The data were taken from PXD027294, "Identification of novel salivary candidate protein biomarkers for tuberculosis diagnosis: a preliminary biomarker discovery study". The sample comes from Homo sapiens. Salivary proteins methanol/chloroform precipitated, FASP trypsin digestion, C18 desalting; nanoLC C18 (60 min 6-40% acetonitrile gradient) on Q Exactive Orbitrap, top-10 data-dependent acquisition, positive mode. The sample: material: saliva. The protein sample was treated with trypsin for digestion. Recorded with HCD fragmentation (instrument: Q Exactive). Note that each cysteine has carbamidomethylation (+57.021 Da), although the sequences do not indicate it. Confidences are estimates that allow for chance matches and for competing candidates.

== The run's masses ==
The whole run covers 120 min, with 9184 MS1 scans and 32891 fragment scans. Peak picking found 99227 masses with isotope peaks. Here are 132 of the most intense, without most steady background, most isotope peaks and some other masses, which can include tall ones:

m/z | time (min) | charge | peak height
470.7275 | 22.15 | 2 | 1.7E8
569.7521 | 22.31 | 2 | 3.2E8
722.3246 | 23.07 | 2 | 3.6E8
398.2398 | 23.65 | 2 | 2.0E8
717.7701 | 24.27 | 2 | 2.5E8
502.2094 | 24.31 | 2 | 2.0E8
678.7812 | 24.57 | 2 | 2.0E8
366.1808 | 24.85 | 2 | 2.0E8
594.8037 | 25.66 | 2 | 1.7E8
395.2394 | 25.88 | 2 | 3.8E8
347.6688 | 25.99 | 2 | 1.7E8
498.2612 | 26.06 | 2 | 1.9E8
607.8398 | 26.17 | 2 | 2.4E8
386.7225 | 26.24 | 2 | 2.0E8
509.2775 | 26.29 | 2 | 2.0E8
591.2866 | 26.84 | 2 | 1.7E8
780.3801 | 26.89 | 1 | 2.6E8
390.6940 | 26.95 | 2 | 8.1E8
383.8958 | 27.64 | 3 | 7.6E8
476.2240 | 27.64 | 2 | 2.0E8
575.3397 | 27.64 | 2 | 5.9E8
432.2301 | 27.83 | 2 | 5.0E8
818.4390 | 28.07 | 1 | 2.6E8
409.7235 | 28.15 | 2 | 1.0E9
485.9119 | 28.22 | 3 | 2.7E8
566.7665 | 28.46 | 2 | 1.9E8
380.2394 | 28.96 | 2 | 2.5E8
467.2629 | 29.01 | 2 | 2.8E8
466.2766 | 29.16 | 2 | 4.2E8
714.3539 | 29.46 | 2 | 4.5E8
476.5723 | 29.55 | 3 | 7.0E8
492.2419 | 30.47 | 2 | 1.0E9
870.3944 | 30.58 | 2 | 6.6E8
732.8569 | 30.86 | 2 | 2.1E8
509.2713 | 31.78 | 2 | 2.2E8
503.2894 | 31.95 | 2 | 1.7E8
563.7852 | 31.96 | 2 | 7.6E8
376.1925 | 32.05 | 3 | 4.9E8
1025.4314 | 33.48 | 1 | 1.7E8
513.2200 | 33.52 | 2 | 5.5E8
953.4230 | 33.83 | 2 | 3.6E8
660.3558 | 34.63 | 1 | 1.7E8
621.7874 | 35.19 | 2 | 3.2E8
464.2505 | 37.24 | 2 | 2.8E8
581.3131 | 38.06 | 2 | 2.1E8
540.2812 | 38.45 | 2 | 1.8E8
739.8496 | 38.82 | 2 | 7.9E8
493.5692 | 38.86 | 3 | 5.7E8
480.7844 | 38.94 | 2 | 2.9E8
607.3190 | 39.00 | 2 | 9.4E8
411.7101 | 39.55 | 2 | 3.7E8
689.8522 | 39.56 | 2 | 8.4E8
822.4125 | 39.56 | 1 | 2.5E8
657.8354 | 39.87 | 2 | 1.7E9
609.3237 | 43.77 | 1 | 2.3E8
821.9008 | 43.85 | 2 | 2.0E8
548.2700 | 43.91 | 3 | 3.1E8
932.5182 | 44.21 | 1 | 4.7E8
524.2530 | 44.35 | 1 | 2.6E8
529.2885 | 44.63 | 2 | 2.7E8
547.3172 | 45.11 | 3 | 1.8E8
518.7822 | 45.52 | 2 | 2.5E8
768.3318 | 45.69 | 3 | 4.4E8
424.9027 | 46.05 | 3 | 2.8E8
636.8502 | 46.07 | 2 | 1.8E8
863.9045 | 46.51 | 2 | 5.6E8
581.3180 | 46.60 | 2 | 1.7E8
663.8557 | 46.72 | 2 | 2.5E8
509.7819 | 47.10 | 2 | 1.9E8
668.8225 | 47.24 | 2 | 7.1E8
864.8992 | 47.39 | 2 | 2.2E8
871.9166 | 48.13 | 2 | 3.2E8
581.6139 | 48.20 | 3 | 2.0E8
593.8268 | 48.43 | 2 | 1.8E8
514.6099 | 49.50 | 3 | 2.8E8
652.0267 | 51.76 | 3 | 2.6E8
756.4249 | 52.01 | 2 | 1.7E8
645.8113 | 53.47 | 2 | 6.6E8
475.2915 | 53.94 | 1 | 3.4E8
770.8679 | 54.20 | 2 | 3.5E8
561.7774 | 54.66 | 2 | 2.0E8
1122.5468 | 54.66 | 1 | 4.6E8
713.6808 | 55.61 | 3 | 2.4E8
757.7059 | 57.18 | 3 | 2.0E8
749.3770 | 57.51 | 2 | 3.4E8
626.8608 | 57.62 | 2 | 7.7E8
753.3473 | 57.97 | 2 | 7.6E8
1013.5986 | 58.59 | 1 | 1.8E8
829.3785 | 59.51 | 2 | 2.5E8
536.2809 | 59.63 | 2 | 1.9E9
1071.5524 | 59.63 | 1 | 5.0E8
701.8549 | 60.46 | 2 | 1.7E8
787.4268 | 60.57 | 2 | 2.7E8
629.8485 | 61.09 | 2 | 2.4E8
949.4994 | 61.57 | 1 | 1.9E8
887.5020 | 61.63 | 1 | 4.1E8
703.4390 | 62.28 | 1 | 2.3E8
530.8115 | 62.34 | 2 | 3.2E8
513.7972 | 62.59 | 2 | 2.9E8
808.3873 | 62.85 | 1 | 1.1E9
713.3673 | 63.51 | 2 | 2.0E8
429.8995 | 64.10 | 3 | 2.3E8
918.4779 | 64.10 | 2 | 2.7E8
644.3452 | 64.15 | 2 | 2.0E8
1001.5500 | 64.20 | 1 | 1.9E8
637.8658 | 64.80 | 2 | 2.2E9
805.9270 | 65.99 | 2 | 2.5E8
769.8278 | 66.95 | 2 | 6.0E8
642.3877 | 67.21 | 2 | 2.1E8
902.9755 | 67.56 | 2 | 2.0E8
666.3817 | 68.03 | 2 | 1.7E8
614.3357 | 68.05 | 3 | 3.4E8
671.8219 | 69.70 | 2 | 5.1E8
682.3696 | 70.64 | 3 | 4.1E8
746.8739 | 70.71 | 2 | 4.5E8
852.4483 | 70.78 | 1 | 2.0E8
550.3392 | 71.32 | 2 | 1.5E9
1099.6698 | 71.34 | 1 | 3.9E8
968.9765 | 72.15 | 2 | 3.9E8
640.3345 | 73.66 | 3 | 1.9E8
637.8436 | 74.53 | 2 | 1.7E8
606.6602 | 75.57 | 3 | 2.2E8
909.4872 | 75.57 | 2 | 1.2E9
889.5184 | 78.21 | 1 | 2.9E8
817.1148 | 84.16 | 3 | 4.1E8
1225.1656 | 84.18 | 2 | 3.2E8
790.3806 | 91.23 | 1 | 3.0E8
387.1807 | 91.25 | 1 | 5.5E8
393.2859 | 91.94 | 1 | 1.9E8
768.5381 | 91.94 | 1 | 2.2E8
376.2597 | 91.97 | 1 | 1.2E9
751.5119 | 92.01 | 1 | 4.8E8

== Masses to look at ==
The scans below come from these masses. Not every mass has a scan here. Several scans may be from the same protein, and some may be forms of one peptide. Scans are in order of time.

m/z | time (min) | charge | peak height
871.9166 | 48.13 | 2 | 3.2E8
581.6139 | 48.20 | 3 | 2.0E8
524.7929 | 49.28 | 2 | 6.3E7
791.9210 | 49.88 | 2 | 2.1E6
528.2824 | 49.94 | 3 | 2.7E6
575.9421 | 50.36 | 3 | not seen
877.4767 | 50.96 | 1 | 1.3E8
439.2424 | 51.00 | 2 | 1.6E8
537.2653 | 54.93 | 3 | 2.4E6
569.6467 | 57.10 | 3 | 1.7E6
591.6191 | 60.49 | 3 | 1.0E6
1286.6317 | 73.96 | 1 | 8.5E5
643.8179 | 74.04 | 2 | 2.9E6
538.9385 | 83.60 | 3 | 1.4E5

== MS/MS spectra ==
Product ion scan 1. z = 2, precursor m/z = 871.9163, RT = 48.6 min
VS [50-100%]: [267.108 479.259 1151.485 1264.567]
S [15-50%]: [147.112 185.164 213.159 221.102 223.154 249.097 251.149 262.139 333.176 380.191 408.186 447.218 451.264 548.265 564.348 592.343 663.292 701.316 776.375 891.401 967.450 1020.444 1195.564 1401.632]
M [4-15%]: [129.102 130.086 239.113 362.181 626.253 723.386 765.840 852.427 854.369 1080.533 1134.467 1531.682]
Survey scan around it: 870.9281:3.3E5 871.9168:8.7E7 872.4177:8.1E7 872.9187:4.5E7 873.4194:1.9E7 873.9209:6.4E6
Labelled peaks: 147.112 = y1+; 262.139 = y2+; 333.176 = y3+; 447.218 = y4+; 548.265 = y5+; 663.292 = y6+; 776.375 = y7+; 891.401 = y8+; 1020.444 = y9+; 1151.485 = y10+; 1264.567 = y11+; 1401.632 = y12+; 701.316 = y12++; 765.840 = y13++; 213.159 = b2+; 479.259 = b4+; 592.343 = b5+; 723.386 = b6+; 852.427 = b7+; 967.450 = b8+; 1080.533 = b9+; 1195.564 = b10+; 129.102 = y1-H2O+; 130.086 = y1-NH3+; 1134.467 = y10-NH3+; 185.164 = a2+; 451.264 = a4+; 564.348 = a5+; 223.154 = int(HI-CO); 239.113 = int(EH-CO); 249.097 = int(EH-H2O); 251.149 = int(HI); 267.108 = int(EH); 362.181 = int(IEH-H2O); 380.191 = int(IEH)
Likeliest peptide: VIEHIMEDLDTNADK
Chance of being right: 99%
Protein: Protein S100-A9 (S100A9, P06702)

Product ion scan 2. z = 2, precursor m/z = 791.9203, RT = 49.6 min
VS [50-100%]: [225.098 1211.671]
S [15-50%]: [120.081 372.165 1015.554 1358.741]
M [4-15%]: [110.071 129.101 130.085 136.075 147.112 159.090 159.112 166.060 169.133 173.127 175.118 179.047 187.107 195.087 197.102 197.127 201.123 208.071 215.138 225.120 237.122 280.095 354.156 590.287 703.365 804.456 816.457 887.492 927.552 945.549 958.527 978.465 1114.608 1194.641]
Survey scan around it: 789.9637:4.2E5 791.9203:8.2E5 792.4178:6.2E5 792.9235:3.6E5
Labelled peaks: 175.118 = y1+; 590.287 = y5+; 703.365 = y6+; 816.457 = y7+; 887.492 = y8+; 958.527 = y9+; 1015.554 = y10+; 1114.608 = y11+; 1211.671 = y12+; 1358.741 = y13+; 225.098 = b2+; 372.165 = b3+; 1194.641 = y12-NH3+; 354.156 = b3-H2O+; 197.102 = a2+; 169.133 = int(PV-CO); 197.127 = int(PV); 215.138 = int(LT); 110.071 = imm H; 120.081 = imm F
Likeliest peptide: SHFPVGAALLTQEGR
Chance of being right: 99%
Protein: Cytidine deaminase (CDA, P32320)

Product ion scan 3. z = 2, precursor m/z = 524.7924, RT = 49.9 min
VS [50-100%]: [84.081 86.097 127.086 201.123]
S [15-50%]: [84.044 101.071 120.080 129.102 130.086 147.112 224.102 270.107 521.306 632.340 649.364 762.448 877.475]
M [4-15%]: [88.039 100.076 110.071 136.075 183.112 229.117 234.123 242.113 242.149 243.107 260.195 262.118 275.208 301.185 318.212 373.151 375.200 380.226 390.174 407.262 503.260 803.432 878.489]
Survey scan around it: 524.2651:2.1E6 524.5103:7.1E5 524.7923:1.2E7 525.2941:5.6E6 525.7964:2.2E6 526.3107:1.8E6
Labelled peaks: 147.112 = y1+; 318.212 = y2+; 229.117 = b2+; 129.102 = y1-H2O+; 130.086 = y1-NH3+; 301.185 = y2-NH3+; 803.432 = y6-NH3+; 88.039 = a1+; 201.123 = a2+; 375.200 = int(NFL); 503.260 = int(LQNF); 84.044 = imm Q-NH3; 84.081 = imm K-NH3; 86.097 = imm L/I; 101.071 = imm Q; 120.080 = imm F
Likeliest peptide: DLQNFLK[+43.0058]K
Chance of being right: 40%
Protein: Protein S100-A9 (S100A9, P06702), if the peptide is right

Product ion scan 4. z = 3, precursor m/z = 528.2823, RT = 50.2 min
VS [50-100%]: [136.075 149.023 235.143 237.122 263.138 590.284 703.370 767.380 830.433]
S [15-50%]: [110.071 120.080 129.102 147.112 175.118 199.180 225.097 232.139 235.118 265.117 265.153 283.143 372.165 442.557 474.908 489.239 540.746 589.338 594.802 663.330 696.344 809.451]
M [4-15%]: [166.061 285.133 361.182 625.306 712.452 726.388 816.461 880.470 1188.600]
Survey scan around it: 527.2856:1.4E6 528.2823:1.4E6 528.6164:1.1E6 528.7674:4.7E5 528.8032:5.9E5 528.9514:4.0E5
Same neutral mass as scan 2, at another charge. The peaks in common include that scan's b2+, b3+, y1+, y5+, y6+ and y7+.
Labelled peaks: 175.118 = y1+; 232.139 = y2+; 361.182 = y3+; 489.239 = y4+; 590.284 = y5+; 703.370 = y6+; 816.461 = y7+; 225.097 = b2+; 372.165 = b3+; 625.306 = b6+; 696.344 = b7+; 767.380 = b8+; 880.470 = b9+; 285.133 = int(HF); 110.071 = imm H; 120.080 = imm F
Likeliest peptide: SHFPVGAALLTQEGR
Chance of being right: 99%
Protein: Cytidine deaminase (CDA, P32320)

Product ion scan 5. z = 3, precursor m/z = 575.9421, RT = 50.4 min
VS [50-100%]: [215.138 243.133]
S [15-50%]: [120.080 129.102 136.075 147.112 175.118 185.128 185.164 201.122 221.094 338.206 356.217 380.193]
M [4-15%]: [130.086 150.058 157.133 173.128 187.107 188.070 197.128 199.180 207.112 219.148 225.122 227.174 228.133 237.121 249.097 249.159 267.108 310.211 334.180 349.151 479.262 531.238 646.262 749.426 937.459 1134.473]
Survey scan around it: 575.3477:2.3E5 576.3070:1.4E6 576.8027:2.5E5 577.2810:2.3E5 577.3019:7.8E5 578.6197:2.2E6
Labelled peaks: 147.112 = y1+; 531.238 = y5+; 646.262 = y6+; 1134.473 = y10+; 479.262 = b4+; 129.102 = y1-H2O+; 130.086 = y1-NH3+; 185.164 = a2+
Likeliest peptide: VIEHIMEDLDTN[-17.0265]ADK
Chance of being right: 35%
Protein: Protein S100-A9 (S100A9, P06702), if the peptide is right

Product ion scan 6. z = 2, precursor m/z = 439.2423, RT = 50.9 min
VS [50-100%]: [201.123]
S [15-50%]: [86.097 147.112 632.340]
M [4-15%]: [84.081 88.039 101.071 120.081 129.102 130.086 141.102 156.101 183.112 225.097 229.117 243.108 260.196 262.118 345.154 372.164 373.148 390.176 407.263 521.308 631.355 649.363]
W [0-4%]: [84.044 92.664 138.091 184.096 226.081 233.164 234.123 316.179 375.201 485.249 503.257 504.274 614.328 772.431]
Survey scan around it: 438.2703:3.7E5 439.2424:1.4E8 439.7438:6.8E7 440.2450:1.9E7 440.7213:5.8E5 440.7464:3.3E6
Labelled peaks: 147.112 = y1+; 260.196 = y2+; 407.263 = y3+; 521.308 = y4+; 649.363 = y5+; 229.117 = b2+; 129.102 = y1-H2O+; 130.086 = y1-NH3+; 504.274 = y4-NH3+; 632.340 = y5-NH3+; 88.039 = a1+; 201.123 = a2+; 234.123 = int(NF-CO); 243.108 = int(QN); 262.118 = int(NF); 375.201 = int(NFL); 390.176 = int(QNF); 503.257 = int(LQNF); 84.044 = imm Q-NH3; 84.081 = imm K-NH3; 86.097 = imm L/I; 101.071 = imm Q; 120.081 = imm F
Likeliest peptide: DLQNFLK
Chance of being right: 99%
Protein: Protein S100-A9 (S100A9, P06702)

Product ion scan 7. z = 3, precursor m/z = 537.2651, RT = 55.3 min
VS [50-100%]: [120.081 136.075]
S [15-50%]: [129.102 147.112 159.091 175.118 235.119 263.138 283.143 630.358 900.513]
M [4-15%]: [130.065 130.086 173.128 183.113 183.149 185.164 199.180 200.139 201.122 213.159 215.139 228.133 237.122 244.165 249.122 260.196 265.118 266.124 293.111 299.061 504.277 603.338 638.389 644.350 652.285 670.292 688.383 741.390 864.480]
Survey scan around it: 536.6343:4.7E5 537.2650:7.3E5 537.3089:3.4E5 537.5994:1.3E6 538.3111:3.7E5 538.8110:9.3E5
Labelled peaks: 147.112 = y1+; 260.196 = y2+; 630.358 = y5+; 129.102 = y1-H2O+; 130.086 = y1-NH3+; 741.390 = y6-NH3+; 283.143 = a2+; 265.118 = int(YE-CO); 266.124 = int(QH); 293.111 = int(YE); 120.081 = imm F; 136.075 = imm Y; 159.091 = imm W
Likeliest peptide: FYEFQHQPSWLK
Chance of being right: 75%
Protein: Cocaine esterase (CES2, O00748), if the peptide is right

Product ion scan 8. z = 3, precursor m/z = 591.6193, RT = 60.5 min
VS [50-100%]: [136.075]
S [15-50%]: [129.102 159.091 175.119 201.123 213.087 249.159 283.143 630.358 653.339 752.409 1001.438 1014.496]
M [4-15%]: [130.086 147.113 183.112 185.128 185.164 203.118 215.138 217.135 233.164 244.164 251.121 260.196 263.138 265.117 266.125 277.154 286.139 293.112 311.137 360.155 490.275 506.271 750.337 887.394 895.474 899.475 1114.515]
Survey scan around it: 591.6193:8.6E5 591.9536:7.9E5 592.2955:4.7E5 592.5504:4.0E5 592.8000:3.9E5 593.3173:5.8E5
Labelled peaks: 147.113 = y1+; 260.196 = y2+; 630.358 = y5+; 895.474 = y7+; 311.137 = b2+; 129.102 = y1-H2O+; 130.086 = y1-NH3+; 283.143 = a2+; 136.075 = imm Y; 159.091 = imm W
Likeliest peptide: YFYEFQHQPSWLK
Chance of being right: 90%
Protein: Cocaine esterase (CES2, O00748)

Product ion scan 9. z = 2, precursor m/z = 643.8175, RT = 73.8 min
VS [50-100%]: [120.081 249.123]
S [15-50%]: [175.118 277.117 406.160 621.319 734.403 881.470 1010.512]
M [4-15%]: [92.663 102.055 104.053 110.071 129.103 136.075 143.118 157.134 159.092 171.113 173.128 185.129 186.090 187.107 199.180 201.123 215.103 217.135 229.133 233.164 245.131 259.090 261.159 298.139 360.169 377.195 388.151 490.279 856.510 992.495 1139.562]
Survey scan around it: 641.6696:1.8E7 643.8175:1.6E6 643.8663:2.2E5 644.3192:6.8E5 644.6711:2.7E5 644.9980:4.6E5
Labelled peaks: 175.118 = y1+; 377.195 = y3+; 490.279 = y4+; 621.319 = y5+; 734.403 = y6+; 881.470 = y7+; 1010.512 = y8+; 1139.562 = y9+; 277.117 = b2+; 406.160 = b3+; 360.169 = y3-NH3+; 992.495 = y8-H2O+; 388.151 = b3-H2O+; 249.123 = a2+; 217.135 = int(IM-CO); 233.164 = int(FI-CO); 245.131 = int(IM); 259.090 = int(EE); 261.159 = int(FI); 102.055 = imm E; 104.053 = imm M; 120.081 = imm F
Likeliest peptide: FEEFIMLMAR
Chance of being right: 99%
Protein: Protein S100-A9 (S100A9, P06702)

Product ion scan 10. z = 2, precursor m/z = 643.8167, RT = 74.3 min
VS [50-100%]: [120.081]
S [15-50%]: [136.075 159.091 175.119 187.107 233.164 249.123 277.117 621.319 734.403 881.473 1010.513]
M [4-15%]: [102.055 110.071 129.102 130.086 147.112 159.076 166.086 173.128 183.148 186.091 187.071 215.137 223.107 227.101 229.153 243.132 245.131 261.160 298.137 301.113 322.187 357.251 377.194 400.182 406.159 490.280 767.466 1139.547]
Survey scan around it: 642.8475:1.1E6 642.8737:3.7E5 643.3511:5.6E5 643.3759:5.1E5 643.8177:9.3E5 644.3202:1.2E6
The same precursor as scan 9. Shared peaks include that scan's y1+, y3+, y4+, y5+, y6+, y7+, y8+ and y9+.
Labelled peaks: 175.119 = y1+; 377.194 = y3+; 490.280 = y4+; 621.319 = y5+; 734.403 = y6+; 881.473 = y7+; 1010.513 = y8+; 1139.547 = y9+; 277.117 = b2+; 406.159 = b3+; 249.123 = a2+; 233.164 = int(FI-CO); 245.131 = int(IM); 261.160 = int(FI); 102.055 = imm E; 120.081 = imm F
Likeliest peptide: FEEFIMLMAR
Chance of being right: 99%
Protein: Protein S100-A9 (S100A9, P06702)

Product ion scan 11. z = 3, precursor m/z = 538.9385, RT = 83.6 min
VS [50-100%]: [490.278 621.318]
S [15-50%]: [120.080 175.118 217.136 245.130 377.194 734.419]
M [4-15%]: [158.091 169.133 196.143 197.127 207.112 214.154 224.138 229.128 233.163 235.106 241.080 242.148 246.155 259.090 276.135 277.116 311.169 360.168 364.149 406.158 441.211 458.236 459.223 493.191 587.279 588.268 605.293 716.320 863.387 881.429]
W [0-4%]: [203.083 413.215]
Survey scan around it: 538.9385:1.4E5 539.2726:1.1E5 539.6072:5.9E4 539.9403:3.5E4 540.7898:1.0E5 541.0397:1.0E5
Compared with scan 9, the neutral mass is about 328.17 Da heavier. Recurring here: that scan's y1+, y3+, y4+ and y5+. Moved by the same mass: scan 9's b2+ to 605.293 (b5+ here).
Labelled peaks: 175.118 = y1+; 246.155 = y2+; 377.194 = y3+; 490.278 = y4+; 621.318 = y5+; 242.148 = b2+; 605.293 = b5+; 158.091 = y1-NH3+; 229.128 = y2-NH3+; 360.168 = y3-NH3+; 224.138 = b2-H2O+; 311.169 = b3-H2O+; 458.236 = b4-H2O+; 459.223 = b4-NH3+; 587.279 = b5-H2O+; 588.268 = b5-NH3+; 716.320 = b6-H2O+; 863.387 = b7-H2O+; 214.154 = a2+; 203.083 = int(MA); 207.112 = int(SF-CO); 217.136 = int(IM-CO); 235.106 = int(SF); 241.080 = int(EE-H2O); 245.130 = int(IM); 259.090 = int(EE); 277.116 = int(FE); 364.149 = int(SFE); 406.158 = int(FEE); 493.191 = int(SFEE); 120.080 = imm F
Likeliest peptide: QLSFEEFIMLMAR
Chance of being right: 99%
Protein: Protein S100-A9 (S100A9, P06702)

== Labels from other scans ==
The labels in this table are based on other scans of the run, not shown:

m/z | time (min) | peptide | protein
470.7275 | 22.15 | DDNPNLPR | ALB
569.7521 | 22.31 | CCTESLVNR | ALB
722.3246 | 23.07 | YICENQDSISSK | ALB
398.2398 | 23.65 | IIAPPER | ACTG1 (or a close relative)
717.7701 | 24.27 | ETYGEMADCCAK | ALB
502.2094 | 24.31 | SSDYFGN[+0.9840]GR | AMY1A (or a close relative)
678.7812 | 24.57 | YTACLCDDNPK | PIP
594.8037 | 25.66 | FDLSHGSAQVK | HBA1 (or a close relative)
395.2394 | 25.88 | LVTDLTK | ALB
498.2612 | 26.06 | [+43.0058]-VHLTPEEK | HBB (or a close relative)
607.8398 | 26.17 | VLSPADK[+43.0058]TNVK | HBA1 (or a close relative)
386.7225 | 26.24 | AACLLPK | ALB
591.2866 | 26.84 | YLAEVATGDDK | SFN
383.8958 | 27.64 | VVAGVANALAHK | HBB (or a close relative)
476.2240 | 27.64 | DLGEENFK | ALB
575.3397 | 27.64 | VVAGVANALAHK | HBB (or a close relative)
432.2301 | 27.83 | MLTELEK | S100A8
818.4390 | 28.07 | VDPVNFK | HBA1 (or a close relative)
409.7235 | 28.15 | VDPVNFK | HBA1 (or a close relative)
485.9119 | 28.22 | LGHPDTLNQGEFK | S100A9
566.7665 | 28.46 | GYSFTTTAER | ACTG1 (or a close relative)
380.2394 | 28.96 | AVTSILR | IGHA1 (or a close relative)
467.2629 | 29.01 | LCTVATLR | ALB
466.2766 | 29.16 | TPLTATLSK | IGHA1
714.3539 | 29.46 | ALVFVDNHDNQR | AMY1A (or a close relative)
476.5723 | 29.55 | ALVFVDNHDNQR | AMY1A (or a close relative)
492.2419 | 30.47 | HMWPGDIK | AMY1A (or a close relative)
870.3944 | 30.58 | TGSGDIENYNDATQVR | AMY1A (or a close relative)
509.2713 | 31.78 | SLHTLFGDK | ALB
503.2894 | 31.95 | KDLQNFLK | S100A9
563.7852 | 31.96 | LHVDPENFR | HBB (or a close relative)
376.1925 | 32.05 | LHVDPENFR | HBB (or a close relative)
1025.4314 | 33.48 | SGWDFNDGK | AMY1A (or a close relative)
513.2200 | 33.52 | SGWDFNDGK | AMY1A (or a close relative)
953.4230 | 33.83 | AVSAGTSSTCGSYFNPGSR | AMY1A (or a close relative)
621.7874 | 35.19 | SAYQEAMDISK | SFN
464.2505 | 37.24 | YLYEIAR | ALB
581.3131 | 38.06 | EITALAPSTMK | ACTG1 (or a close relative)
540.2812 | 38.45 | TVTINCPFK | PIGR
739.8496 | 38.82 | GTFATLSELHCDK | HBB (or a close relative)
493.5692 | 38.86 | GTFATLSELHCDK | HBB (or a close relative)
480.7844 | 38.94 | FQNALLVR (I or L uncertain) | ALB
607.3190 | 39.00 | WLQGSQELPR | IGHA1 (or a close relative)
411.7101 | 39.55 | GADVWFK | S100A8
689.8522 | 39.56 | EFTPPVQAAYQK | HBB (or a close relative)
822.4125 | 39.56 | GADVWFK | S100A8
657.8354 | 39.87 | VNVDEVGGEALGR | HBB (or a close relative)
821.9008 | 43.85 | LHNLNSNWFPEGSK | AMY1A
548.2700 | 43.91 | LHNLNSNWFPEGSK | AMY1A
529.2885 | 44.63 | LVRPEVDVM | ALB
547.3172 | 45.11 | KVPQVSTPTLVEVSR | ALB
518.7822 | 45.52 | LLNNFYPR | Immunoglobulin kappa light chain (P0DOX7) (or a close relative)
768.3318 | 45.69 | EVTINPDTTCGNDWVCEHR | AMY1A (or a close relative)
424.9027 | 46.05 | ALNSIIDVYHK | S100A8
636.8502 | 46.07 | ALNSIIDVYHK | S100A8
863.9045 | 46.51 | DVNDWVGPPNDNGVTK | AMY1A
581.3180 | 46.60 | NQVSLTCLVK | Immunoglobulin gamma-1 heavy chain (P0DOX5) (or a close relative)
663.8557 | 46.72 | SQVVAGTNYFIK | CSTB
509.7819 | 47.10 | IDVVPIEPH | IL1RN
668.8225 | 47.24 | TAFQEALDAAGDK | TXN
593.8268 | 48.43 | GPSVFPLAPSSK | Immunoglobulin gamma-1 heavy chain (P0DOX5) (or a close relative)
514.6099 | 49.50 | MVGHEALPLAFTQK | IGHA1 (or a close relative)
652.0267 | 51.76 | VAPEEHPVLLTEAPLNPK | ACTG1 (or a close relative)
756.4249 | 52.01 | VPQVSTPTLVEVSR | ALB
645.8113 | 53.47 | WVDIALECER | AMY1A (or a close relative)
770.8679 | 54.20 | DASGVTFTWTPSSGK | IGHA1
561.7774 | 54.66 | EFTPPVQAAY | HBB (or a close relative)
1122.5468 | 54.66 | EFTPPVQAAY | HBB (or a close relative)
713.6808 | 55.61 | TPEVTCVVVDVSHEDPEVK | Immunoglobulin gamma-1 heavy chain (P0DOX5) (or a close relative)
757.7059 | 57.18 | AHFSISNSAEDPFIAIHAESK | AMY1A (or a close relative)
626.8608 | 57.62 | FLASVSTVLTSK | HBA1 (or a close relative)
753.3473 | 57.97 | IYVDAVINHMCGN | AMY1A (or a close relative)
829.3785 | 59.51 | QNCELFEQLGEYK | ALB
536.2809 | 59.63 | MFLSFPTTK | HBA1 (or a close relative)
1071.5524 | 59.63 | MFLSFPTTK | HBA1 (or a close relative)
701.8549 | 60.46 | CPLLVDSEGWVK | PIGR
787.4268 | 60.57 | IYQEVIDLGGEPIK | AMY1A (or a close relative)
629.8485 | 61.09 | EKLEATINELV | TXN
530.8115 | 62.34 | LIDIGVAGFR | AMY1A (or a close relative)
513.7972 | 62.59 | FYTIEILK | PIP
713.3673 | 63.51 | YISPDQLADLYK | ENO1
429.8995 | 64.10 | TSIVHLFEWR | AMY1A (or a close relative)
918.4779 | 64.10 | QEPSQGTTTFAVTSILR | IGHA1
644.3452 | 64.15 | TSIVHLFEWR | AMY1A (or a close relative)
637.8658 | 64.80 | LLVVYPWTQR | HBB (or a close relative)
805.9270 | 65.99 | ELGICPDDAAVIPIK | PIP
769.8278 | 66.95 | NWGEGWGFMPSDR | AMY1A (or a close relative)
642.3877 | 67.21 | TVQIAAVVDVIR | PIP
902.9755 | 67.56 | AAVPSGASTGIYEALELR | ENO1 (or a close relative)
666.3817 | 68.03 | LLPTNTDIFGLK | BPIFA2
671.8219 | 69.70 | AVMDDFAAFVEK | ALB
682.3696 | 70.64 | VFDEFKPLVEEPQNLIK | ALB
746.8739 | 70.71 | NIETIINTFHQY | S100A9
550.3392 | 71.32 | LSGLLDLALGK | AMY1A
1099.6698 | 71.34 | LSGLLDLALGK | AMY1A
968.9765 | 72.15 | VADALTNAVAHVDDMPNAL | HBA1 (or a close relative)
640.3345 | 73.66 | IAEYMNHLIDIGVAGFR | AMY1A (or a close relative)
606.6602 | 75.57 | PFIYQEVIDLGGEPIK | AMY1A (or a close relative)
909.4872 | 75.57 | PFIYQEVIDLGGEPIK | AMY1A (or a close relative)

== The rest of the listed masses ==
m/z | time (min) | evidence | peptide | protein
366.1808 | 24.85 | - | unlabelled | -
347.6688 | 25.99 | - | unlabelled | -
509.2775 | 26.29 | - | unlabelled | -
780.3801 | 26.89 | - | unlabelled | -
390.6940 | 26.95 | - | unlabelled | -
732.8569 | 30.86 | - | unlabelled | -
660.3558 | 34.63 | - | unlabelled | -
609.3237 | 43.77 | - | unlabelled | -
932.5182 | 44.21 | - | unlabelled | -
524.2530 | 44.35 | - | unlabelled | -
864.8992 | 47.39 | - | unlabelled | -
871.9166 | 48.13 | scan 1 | VIEHIMEDLDTNADK | S100A9
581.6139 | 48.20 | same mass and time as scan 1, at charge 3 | VIEHIMEDLDTNADK | S100A9
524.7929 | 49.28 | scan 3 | DLQNFLK[+43.0058]K (only a guess) | S100A9, if the peptide is right
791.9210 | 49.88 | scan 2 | SHFPVGAALLTQEGR | CDA
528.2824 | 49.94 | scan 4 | SHFPVGAALLTQEGR | CDA
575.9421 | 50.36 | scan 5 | VIEHIMEDLDTN[-17.0265]ADK (only a guess) | S100A9, if the peptide is right
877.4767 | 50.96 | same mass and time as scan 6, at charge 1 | DLQNFLK | S100A9
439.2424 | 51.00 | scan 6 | DLQNFLK | S100A9
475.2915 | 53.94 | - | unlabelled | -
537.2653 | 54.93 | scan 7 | FYEFQHQPSWLK (uncertain) | CES2, if the peptide is right
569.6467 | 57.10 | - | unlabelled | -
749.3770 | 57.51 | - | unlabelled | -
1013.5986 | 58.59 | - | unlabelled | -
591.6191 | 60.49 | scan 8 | YFYEFQHQPSWLK | CES2
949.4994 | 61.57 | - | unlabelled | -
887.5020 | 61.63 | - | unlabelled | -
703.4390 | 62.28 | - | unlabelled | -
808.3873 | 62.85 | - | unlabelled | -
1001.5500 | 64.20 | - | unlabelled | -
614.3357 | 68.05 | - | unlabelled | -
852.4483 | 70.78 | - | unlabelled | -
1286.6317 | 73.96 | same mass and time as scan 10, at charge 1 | FEEFIMLMAR | S100A9
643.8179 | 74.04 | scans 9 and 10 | FEEFIMLMAR | S100A9
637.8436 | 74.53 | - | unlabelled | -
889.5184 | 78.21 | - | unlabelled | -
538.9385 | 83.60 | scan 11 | QLSFEEFIMLMAR | S100A9
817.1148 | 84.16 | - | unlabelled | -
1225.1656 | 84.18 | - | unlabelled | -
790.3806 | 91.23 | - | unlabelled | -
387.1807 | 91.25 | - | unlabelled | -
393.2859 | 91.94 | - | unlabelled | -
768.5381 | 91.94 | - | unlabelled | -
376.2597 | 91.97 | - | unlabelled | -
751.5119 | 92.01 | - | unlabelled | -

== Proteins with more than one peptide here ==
- Scans 1, 6, 9, 10 and 11: 4 peptides of Protein S100-A9 (S100A9, P06702). These scans cover residues 44-50 and 58-85 of its 114 residues. Scans 3 and 5 may belong here too.